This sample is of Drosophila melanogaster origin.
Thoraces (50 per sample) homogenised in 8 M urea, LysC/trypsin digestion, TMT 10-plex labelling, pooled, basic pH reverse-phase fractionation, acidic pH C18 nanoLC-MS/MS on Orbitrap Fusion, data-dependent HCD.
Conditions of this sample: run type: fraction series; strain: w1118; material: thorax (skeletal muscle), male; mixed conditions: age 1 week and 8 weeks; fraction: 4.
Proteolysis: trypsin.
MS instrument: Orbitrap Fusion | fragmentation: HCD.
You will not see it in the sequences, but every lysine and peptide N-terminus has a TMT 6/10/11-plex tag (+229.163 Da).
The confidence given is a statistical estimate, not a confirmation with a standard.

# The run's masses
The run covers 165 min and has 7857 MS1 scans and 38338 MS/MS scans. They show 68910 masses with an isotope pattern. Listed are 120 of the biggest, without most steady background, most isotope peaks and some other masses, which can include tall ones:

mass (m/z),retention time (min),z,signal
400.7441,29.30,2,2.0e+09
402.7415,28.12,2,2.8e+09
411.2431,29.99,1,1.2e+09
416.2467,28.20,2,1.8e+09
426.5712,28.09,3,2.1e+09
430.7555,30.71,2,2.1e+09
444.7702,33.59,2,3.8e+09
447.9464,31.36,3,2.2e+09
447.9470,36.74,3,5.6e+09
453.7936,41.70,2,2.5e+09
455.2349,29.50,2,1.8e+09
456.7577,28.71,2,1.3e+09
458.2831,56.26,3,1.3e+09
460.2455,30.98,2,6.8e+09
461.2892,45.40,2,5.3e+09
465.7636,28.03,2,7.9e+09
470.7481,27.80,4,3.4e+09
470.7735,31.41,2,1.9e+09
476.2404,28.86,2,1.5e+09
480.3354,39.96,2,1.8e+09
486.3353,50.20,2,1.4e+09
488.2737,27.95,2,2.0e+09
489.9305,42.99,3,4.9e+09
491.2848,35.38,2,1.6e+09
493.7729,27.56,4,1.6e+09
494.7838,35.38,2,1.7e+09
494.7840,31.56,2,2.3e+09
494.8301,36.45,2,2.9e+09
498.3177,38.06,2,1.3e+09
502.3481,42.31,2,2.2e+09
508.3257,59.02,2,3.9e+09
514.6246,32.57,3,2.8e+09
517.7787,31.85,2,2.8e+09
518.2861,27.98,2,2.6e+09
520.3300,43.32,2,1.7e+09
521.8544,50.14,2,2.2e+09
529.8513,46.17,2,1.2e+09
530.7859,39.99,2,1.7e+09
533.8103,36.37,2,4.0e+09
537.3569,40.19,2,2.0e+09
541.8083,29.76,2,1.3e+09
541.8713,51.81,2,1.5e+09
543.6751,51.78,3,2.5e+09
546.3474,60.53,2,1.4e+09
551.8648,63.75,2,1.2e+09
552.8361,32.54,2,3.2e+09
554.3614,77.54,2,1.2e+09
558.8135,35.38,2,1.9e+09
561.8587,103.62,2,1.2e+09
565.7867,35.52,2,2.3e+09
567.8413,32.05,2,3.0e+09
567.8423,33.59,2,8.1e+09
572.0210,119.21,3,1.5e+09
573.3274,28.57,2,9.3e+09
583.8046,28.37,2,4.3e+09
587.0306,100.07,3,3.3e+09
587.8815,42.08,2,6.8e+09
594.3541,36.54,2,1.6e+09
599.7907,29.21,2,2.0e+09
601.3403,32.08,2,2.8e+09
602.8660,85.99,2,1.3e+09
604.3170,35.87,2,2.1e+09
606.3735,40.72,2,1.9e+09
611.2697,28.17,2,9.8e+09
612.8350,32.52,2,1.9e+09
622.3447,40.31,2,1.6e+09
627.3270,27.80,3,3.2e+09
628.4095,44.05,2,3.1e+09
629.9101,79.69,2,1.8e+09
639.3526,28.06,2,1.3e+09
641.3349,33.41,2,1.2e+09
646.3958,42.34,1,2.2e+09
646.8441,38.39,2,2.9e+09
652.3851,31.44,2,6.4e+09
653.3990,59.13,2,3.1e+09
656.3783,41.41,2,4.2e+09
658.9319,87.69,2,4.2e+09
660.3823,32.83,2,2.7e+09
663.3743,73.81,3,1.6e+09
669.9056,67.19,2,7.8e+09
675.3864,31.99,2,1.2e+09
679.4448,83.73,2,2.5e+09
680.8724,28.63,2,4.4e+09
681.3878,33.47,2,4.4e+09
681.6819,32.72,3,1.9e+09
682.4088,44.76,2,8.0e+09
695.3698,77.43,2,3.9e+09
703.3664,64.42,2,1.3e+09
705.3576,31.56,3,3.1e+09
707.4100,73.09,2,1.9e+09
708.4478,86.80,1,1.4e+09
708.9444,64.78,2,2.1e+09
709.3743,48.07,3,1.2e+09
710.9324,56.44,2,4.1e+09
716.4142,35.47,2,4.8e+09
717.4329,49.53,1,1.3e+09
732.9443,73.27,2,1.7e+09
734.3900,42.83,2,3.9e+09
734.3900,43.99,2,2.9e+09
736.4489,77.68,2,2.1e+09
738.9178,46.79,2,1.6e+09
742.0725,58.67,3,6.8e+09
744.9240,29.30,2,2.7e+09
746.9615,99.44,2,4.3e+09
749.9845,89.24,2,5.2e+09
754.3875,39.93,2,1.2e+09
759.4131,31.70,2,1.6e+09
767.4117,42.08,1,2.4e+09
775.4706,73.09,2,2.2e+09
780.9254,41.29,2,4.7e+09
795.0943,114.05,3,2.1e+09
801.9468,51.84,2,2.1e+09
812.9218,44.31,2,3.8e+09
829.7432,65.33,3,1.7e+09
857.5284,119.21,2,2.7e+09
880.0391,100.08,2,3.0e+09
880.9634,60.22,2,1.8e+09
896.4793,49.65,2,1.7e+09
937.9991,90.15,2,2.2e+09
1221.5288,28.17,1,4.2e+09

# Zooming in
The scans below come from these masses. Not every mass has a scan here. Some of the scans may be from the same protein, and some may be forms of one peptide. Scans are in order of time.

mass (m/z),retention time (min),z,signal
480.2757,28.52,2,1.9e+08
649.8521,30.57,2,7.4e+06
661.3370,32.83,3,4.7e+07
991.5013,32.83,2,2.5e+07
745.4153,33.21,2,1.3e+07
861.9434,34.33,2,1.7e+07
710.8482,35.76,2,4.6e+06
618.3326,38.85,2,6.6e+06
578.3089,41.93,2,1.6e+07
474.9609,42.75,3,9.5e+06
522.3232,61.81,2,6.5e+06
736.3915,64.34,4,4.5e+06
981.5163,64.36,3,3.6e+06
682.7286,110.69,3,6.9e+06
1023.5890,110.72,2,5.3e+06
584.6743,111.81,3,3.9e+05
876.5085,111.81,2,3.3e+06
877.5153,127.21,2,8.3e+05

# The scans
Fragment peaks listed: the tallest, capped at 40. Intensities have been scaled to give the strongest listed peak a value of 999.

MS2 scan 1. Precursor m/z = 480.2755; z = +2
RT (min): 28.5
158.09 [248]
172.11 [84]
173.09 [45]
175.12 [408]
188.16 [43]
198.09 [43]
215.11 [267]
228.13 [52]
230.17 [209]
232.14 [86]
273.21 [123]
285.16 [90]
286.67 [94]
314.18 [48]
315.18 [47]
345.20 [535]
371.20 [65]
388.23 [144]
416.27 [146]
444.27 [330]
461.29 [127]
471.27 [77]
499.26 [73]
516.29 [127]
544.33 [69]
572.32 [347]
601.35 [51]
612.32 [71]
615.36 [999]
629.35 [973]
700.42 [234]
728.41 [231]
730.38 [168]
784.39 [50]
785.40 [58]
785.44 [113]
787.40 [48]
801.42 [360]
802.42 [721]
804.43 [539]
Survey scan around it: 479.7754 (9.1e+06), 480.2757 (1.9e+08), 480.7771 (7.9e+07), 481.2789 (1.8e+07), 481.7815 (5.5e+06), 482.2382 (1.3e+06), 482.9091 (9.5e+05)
Peptide candidates:
  DVQGVGR, confident, 99%
Source protein: Phosphoribosylformylglycinamidine synthase (Pfas, P35421)
What each peak is:
158.09 → y1-17
175.12 → y1
215.11 → y2-17
228.13 → int. VQ
230.17 → intact tag
232.14 → y2
285.16 → int. VQG
314.18 → y3-17
345.20 → b1
371.20 → y4-17
388.23 → y4
416.27 → a2
444.27 → b2
471.27 → prec-18(2+)
499.26 → y5-17
516.29 → y5
544.33 → a3
572.32 → b3
601.35 → a4
612.32 → b4-17
615.36 → y6
629.35 → b4
700.42 → a5
728.41 → b5
785.44 → b6

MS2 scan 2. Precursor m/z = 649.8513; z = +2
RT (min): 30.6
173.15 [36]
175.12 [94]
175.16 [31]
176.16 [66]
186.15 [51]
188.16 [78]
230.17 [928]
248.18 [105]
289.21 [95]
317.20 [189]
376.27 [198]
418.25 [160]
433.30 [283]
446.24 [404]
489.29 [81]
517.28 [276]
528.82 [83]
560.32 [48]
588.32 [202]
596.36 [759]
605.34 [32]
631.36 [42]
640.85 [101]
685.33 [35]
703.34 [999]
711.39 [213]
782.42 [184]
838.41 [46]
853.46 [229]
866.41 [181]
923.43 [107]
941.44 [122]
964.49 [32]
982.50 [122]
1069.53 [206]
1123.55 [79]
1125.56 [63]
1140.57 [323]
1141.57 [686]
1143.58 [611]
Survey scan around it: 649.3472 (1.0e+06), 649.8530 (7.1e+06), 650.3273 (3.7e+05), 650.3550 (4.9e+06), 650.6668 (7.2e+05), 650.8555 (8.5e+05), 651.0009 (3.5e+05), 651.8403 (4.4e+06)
Peptide candidates:
  SEAADYGK, confident, 99%
Source protein: Probable ubiquitin carboxyl-terminal hydrolase FAF (faf, P55824)
What each peak is:
230.17 → intact tag
289.21 → a1
317.20 → b1
376.27 → y1
418.25 → a2
433.30 → y2
446.24 → b2
489.29 → a3
517.28 → b3
560.32 → a4
588.32 → b4
596.36 → y3
640.85 → prec-18(2+)
685.33 → b5-18
703.34 → b5
711.39 → y4
782.42 → y5
838.41 → a6
853.46 → y6
866.41 → b6
923.43 → b7
964.49 → y7-18
982.50 → y7

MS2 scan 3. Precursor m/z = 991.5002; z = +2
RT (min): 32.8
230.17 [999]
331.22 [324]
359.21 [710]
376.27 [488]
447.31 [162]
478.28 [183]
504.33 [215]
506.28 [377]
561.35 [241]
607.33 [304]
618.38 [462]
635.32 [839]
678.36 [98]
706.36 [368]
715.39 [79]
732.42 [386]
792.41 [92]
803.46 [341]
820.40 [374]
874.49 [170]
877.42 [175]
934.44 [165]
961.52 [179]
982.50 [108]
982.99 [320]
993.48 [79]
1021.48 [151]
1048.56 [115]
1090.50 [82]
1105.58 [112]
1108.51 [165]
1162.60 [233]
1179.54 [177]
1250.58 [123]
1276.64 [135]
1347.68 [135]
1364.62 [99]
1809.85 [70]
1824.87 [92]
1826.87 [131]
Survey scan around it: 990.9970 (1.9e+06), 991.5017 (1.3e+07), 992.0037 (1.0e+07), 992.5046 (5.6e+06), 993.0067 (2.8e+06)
Peptide candidates:
  EFEANGGSSAANGGGAK, confident, 99%
Source protein: High mobility group protein D (HmgD, Q05783)
What each peak is:
230.17 → intact tag
331.22 → a1
359.21 → b1
376.27 → y1
447.31 → y2
478.28 → a2
504.33 → y3
506.28 → b2
561.35 → y4
607.33 → a3
618.38 → y5
635.32 → b3
678.36 → a4
706.36 → b4
715.39 → y6-17
732.42 → y6
792.41 → a5
803.46 → y7
820.40 → b5
874.49 → y8
877.42 → b6
934.44 → b7
961.52 → y9
982.50 → prec-18(2+)
982.99 → prec-17(2+)
993.48 → a8
1021.48 → b8
1048.56 → y10
1090.50 → b9-18
1105.58 → y11
1108.51 → b9
1162.60 → y12
1179.54 → b10
1250.58 → b11
1276.64 → y13
1347.68 → y14
1364.62 → b12

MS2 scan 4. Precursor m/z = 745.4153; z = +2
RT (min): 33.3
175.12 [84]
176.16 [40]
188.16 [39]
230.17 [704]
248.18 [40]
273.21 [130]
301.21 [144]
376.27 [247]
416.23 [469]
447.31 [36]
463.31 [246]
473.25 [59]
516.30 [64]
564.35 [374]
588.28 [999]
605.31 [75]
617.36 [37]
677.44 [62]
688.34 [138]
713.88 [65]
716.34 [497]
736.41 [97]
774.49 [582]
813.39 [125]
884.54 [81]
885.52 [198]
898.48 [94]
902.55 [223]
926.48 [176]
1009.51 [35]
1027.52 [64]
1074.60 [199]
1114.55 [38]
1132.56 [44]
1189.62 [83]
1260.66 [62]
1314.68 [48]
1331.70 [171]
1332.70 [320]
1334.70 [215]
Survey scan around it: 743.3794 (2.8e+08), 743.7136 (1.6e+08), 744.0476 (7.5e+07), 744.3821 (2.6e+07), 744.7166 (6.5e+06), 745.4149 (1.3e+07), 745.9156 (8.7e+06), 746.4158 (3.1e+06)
Peptide candidates:
  ADGDQPITSK, confident, 99%
Source protein: Mediator of RNA polymerase II transcription subunit 25 (MED25, Q9VDR1)
What each peak is:
230.17 → intact tag
273.21 → a1
301.21 → b1
376.27 → y1
416.23 → b2
463.31 → y2
473.25 → b3
564.35 → y3
588.28 → b4
677.44 → y4
688.34 → a5
716.34 → b5
736.41 → prec-18(2+)
774.49 → y5
813.39 → b6
884.54 → y6-18
885.52 → y6-17
898.48 → a7
902.55 → y6
926.48 → b7
1009.51 → b8-18
1027.52 → b8
1074.60 → y8
1114.55 → b9
1189.62 → y9

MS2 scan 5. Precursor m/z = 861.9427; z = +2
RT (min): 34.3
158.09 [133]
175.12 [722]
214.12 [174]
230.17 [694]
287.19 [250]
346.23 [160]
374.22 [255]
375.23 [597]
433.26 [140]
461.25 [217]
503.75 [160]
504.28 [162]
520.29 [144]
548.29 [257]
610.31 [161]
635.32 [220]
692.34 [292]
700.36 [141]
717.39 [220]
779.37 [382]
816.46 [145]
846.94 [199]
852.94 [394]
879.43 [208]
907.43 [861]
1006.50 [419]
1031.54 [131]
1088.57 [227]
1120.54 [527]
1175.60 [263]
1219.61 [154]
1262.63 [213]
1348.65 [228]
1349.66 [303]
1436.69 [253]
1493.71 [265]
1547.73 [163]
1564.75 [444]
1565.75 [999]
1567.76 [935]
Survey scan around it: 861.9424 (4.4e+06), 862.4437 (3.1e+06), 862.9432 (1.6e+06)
Peptide candidates:
  GSSSSGSQVNVESLR, confident, 99%
Source protein: E3 ubiquitin-protein ligase Iruka (Iru, Q9VHI7)
What each peak is:
158.09 → y1-17
175.12 → y1
214.12 → int. VN
230.17 → intact tag
287.19 → b1
346.23 → a2
374.22 → b2
375.23 → y3
433.26 → a3
461.25 → b3
504.28 → y4
520.29 → a4
548.29 → b4
635.32 → b5
692.34 → b6
700.36 → y6-17
717.39 → y6
779.37 → b7
816.46 → y7
852.94 → prec-18(2+)
879.43 → a8
907.43 → b8
1006.50 → b9
1031.54 → y9
1088.57 → y10
1120.54 → b10
1175.60 → y11
1219.61 → b11
1262.63 → y12
1348.65 → b12
1349.66 → y13
1436.69 → y14

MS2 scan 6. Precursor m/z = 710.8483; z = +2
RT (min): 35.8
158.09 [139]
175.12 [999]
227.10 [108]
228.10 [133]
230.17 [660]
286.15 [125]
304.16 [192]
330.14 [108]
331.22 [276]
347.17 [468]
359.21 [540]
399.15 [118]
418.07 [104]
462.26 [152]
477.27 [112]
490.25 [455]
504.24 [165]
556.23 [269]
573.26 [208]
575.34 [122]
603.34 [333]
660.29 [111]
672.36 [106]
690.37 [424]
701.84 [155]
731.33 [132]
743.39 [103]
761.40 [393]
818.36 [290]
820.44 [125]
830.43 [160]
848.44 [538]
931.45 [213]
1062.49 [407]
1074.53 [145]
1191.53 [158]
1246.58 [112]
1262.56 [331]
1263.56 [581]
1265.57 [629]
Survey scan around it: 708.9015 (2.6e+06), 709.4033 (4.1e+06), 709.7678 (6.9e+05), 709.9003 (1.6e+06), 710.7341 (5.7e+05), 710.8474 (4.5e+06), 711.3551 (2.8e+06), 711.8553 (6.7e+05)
Peptide candidates:
  EMLSASPEGDR, confident, 99%
Source protein: Probable ubiquitin carboxyl-terminal hydrolase FAF (faf, P55824)
What each peak is:
158.09 → y1-17
175.12 → y1
227.10 → int. PE
230.17 → intact tag
330.14 → y3-17
331.22 → a1
347.17 → y3
359.21 → b1
399.15 → int. PEGD
462.26 → a2
490.25 → b2
556.23 → y5-17
573.26 → y5
575.34 → a3
603.34 → b3
660.29 → y6
672.36 → b4-18
690.37 → b4
701.84 → prec-18(2+)
731.33 → y7
743.39 → b5-18
761.40 → b5
818.36 → y8
820.44 → a6
830.43 → b6-18
848.44 → b6
931.45 → y9
1062.49 → y10
1074.53 → b8
1246.58 → b10

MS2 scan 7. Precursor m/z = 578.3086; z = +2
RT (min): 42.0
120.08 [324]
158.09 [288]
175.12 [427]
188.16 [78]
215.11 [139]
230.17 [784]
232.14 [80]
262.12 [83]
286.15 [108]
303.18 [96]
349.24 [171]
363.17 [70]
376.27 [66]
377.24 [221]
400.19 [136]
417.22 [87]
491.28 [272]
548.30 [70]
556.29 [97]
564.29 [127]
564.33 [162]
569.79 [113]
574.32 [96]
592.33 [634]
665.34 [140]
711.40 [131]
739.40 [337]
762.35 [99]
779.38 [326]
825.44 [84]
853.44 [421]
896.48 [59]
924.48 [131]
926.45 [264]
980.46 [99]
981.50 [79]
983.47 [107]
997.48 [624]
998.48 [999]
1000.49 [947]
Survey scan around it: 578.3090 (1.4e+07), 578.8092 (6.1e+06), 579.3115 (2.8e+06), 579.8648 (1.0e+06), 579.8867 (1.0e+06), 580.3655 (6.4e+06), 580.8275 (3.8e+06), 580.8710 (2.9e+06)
Peptide candidates:
  FNTFNAGR, confident, 99%
Source protein: Probable ubiquitin carboxyl-terminal hydrolase FAF (faf, P55824)
What each peak is:
120.08 → Imm-F
158.09 → y1-17
175.12 → y1
215.11 → y2-17
230.17 → intact tag
232.14 → y2
262.12 → int. FN
286.15 → y3-17
303.18 → y3
349.24 → a1
363.17 → int. NTF
377.24 → b1
400.19 → y4-17
417.22 → y4
491.28 → b2
564.29 → y5
564.33 → a3
569.79 → prec-17(2+)
574.32 → b3-18
592.33 → b3
665.34 → y6
711.40 → a4
739.40 → b4
762.35 → y7-17
779.38 → y7
825.44 → a5
853.44 → b5
896.48 → a6
924.48 → b6
981.50 → b7

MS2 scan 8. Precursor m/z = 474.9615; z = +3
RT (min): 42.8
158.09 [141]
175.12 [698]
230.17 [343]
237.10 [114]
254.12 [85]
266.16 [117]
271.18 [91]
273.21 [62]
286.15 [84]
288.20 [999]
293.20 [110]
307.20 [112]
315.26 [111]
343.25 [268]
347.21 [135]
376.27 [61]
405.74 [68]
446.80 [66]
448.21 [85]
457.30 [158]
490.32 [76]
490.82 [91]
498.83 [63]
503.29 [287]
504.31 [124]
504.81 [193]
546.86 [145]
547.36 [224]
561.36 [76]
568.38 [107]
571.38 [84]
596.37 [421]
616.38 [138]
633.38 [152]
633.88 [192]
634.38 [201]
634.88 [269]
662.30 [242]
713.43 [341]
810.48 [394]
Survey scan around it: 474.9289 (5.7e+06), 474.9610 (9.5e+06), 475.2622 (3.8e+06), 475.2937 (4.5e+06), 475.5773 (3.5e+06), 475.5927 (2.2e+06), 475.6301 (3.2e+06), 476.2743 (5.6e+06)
Peptide candidates:
  INRPPLSLQR, confident, 99%
Source protein: Large ribosomal subunit protein eL18 (RpL18, Q9VS34)
What each peak is:
158.09 → y1-17
175.12 → y1
230.17 → intact tag
286.15 → y2-17
307.20 → b3(2+)
315.26 → a1
343.25 → b1
347.21 → b4-17(2+)
405.74 → y7(2+)
457.30 → b2
503.29 → y4
504.31 → b7(2+)
596.37 → b3-17
616.38 → y5
713.43 → y6
810.48 → y7

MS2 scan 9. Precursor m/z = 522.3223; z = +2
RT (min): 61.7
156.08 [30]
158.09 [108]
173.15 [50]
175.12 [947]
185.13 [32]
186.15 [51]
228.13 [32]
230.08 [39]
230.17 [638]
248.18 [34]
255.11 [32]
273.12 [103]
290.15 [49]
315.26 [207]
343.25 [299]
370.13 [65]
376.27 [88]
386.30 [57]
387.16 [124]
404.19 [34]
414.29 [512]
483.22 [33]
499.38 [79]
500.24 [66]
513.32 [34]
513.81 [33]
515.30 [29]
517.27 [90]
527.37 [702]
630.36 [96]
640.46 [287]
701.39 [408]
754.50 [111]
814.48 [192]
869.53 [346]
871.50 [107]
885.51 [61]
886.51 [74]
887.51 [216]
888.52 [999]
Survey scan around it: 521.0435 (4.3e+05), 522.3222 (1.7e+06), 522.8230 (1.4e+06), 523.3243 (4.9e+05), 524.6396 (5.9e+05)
Peptide candidates:
  LAILNDR, fairly confident, 95%
Source protein: Alpha-mannosidase (LManV, Q9VLI0)
What each peak is:
158.09 → y1-17
175.12 → y1
185.13 → int. AI
228.13 → int. LN
230.08 → int. ND
230.17 → intact tag
273.12 → y2-17
290.15 → y2
315.26 → a1
343.25 → b1
386.30 → a2
387.16 → y3-17
404.19 → y3
414.29 → b2
499.38 → a3
500.24 → y4-17
513.32 → prec-18(2+)
513.81 → prec-17(2+)
517.27 → y4
527.37 → b3
630.36 → y5
640.46 → b4
701.39 → y6
754.50 → b5
869.53 → b6

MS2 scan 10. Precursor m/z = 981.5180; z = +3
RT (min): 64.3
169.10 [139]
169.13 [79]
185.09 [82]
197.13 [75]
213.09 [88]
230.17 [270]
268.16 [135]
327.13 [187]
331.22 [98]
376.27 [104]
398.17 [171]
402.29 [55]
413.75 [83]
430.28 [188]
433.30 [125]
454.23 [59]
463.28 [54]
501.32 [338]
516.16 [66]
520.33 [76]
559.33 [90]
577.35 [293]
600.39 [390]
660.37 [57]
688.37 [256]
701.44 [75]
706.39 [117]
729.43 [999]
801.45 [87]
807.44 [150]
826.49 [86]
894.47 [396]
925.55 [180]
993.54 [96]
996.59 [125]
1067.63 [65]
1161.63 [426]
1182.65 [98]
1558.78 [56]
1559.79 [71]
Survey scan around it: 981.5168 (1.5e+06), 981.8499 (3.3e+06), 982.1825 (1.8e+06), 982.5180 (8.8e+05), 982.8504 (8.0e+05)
Peptide candidates:
  TVAVEPVAADTTPDNAPAVSTEGSGK, confident, 99%
Source protein: Nuclear autoantigenic sperm protein homolog (Nasp, Q9I7K6)
What each peak is:
169.10 → int. AP
169.13 → int. PV-28
185.09 → int. PD-28
197.13 → int. PV
213.09 → int. PD
230.17 → intact tag
268.16 → int. PVA
327.13 → int. PDN
331.22 → b1
376.27 → y1
398.17 → int. PDNA
402.29 → a2
430.28 → b2
433.30 → y2
454.23 → int. PVAAD
501.32 → b3
520.33 → y3
577.35 → y4
600.39 → b4
701.44 → a5
706.39 → y5
729.43 → b5
807.44 → y6
826.49 → b6
894.47 → y7
925.55 → b7
993.54 → y8
996.59 → b8
1067.63 → b9
1161.63 → y10
1182.65 → b10
1558.78 → y14
1559.79 → y14 M+1

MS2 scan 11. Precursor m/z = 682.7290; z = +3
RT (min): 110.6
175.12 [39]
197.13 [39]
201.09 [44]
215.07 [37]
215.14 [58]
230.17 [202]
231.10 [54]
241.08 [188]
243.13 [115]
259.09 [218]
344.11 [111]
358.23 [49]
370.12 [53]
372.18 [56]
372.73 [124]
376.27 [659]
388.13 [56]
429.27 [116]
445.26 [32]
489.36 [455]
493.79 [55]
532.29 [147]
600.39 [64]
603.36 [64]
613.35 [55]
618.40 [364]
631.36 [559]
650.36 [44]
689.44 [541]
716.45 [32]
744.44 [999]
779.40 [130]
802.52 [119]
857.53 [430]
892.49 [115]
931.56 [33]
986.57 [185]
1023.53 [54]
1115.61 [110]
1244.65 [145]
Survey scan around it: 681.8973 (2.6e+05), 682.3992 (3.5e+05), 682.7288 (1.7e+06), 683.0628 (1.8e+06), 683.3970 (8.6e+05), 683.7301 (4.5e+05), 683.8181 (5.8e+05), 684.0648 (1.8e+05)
Peptide candidates:
  QSSVLIEEEIAEIK, confident, 99%
Source protein: Nuclear autoantigenic sperm protein homolog (Nasp, Q9I7K6)
What each peak is:
201.09 → int. AE
215.14 → int. IE-28
230.17 → intact tag
231.10 → int. EE-28
241.08 → int. EE-18
243.13 → int. IE
259.09 → int. EE
358.23 → b1
370.12 → int. EEE-18
372.18 → int. IEE
376.27 → y1
388.13 → int. EEE
445.26 → b2
489.36 → y2
532.29 → b3
600.39 → y3-18
603.36 → a4
613.35 → b4-18
618.40 → y3
631.36 → b4
689.44 → y4
716.45 → a5
744.44 → b5
802.52 → y5
857.53 → b6
931.56 → y6
986.57 → b7
1115.61 → b8
1244.65 → b9

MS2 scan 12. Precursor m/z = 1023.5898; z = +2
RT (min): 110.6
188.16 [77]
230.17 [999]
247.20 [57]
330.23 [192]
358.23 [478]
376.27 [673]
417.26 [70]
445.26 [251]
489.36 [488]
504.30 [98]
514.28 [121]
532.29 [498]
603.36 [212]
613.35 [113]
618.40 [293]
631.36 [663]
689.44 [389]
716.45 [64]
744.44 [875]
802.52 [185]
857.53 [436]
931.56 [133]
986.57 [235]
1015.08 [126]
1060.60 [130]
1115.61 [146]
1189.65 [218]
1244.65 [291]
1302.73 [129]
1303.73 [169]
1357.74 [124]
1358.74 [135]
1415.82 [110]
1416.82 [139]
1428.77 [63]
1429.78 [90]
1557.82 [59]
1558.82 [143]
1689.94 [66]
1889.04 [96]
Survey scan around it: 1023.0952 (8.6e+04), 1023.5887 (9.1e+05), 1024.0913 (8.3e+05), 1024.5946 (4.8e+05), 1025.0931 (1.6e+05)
Same neutral mass as scan 11, at another charge and at about the same time. Recurring here: scan 11's b8, b9, y1, y2, y3, y4, y5 and y6.
Peptide candidates:
  QSSVLIEEEIAEIK, confident, 99%
Source protein: Nuclear autoantigenic sperm protein homolog (Nasp, Q9I7K6)
What each peak is:
230.17 → intact tag
330.23 → a1
358.23 → b1
376.27 → y1
417.26 → a2
445.26 → b2
489.36 → y2
504.30 → a3
514.28 → b3-18
532.29 → b3
603.36 → a4
613.35 → b4-18
618.40 → y3
631.36 → b4
689.44 → y4
716.45 → a5
744.44 → b5
802.52 → y5
857.53 → b6
931.56 → y6
986.57 → b7
1015.08 → prec-17(2+)
1060.60 → y7
1115.61 → b8
1189.65 → y8
1244.65 → b9
1302.73 → y9
1303.73 → y9 M+1
1357.74 → b10
1358.74 → b10 M+1
1415.82 → y10
1416.82 → y10 M+1
1428.77 → b11
1429.78 → b11 M+1
1557.82 → b12

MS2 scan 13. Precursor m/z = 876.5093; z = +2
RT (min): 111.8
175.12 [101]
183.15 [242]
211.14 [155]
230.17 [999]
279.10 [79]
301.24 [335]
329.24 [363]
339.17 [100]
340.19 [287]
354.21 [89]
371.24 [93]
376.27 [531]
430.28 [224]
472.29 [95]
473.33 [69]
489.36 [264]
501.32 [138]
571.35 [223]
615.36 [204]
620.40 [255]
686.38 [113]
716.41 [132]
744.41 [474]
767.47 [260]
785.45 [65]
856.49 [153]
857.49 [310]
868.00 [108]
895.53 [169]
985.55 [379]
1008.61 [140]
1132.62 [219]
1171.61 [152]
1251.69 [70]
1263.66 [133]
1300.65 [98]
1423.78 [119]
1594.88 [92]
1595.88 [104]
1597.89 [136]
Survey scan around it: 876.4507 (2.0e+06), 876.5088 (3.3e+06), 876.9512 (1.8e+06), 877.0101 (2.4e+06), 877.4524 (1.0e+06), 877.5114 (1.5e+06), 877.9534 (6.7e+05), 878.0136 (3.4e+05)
Peptide candidates:
  VTANELQFMLK, confident, 99%
Source protein: Calcium-binding protein E63-1 (Eip63F-1, P48593)
What each peak is:
230.17 → intact tag
301.24 → a1
329.24 → b1
376.27 → y1
430.28 → b2
473.33 → a3
489.36 → y2
501.32 → b3
615.36 → b4
620.40 → y3
716.41 → a5
744.41 → b5
767.47 → y4
857.49 → b6
868.00 → prec-17(2+)
895.53 → y5
985.55 → b7
1008.61 → y6
1132.62 → b8
1251.69 → y8
1263.66 → b9
1423.78 → y10

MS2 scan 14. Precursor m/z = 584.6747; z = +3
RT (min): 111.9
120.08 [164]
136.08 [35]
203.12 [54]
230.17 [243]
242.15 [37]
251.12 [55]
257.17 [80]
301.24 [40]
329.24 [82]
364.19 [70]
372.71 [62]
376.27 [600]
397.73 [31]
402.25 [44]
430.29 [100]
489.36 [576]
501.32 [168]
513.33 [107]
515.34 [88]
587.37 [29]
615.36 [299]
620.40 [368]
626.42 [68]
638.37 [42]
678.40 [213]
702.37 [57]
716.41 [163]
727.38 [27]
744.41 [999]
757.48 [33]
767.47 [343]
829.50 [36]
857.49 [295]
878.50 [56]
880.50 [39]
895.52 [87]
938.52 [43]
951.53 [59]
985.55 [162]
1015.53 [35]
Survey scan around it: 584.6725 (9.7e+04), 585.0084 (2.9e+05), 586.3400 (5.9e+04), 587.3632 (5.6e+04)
Same neutral mass as scan 13, at another charge and at about the same time. Recurring here: scan 13's b5, b6, b7, y1, y2, y3, y4 and y5.
Peptide candidates:
  VTANELQFMLK, confident, 99%
Source protein: Calcium-binding protein E63-1 (Eip63F-1, P48593)
What each peak is:
120.08 → Imm-F
230.17 → intact tag
242.15 → int. LQ
301.24 → a1
329.24 → b1
376.27 → y1
430.29 → b2
489.36 → y2
501.32 → b3
587.37 → a4
615.36 → b4
620.40 → y3
716.41 → a5
727.38 → b5-17
744.41 → b5
767.47 → y4
829.50 → a6
857.49 → b6
878.50 → y5-17
895.52 → y5
985.55 → b7

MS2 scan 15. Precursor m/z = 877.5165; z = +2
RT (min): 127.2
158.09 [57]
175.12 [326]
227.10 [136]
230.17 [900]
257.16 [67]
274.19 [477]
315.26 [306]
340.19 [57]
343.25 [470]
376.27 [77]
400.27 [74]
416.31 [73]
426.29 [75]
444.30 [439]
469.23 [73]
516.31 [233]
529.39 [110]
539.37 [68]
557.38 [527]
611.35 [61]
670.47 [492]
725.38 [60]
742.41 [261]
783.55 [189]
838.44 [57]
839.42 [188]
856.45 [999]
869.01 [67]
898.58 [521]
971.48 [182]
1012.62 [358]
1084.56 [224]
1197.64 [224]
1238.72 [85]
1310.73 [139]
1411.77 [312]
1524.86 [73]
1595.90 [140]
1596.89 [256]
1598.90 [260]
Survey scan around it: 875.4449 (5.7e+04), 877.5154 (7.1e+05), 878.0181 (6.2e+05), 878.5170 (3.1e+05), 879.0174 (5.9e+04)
Peptide candidates:
  LTLLLDNPELEVR, confident, 99%
Source protein: Circadian clock-controlled protein daywake (dyw, O76879)
What each peak is:
158.09 → y1-17
175.12 → y1
227.10 → int. PE
230.17 → intact tag
257.16 → y2-17
274.19 → y2
315.26 → a1
340.19 → int. PEL
343.25 → b1
416.31 → a2
426.29 → b2-18
444.30 → b2
469.23 → int. PELE
516.31 → y4
529.39 → a3
539.37 → b3-18
557.38 → b3
670.47 → b4
725.38 → y6-17
742.41 → y6
783.55 → b5
838.44 → y7-18
839.42 → y7-17
856.45 → y7
869.01 → prec-17(2+)
898.58 → b6
971.48 → y8
1012.62 → b7
1084.56 → y9
1197.64 → y10
1238.72 → b9
1310.73 → y11
1411.77 → y12

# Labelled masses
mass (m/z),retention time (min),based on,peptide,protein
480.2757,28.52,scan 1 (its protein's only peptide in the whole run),DVQGVGR,Pfas (rests on one peptide)
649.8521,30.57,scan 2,SEAADYGK,faf
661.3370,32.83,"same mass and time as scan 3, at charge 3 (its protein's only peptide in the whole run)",EFEANGGSSAANGGGAK,HmgD (rests on one peptide)
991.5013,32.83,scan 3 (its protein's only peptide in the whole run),EFEANGGSSAANGGGAK,HmgD (rests on one peptide)
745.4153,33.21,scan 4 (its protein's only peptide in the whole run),ADGDQPITSK,MED25 (rests on one peptide)
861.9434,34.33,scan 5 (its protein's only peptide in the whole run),GSSSSGSQVNVESLR,Iru (rests on one peptide)
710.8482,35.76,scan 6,EMLSASPEGDR,faf
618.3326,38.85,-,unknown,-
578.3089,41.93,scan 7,FNTFNAGR,faf
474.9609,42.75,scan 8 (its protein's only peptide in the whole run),INRPPLSLQR,RpL18 (rests on one peptide)
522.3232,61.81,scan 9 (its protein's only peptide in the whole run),LAILNDR,LManV (rests on one peptide)
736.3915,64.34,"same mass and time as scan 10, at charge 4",TVAVEPVAADTTPDNAPAVSTEGSGK,Nasp
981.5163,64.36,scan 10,TVAVEPVAADTTPDNAPAVSTEGSGK,Nasp
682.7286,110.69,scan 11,QSSVLIEEEIAEIK,Nasp
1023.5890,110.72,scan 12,QSSVLIEEEIAEIK,Nasp
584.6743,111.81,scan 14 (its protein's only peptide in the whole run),VTANELQFMLK,Eip63F-1 (rests on one peptide)
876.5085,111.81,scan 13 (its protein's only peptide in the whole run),VTANELQFMLK,Eip63F-1 (rests on one peptide)
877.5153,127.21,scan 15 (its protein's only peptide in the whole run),LTLLLDNPELEVR,dyw (rests on one peptide)

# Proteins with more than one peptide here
- Scans 2, 6 and 7: 3 peptides of Probable ubiquitin carboxyl-terminal hydrolase FAF (faf, P55824). These scans cover residues 224-231, 1337-1347 and 2256-2263 of its 2778 residues.
- Scans 10, 11 and 12: 2 peptides of Nuclear autoantigenic sperm protein homolog (Nasp, Q9I7K6). These scans cover residues 22-47 and 351-364 of its 492 residues.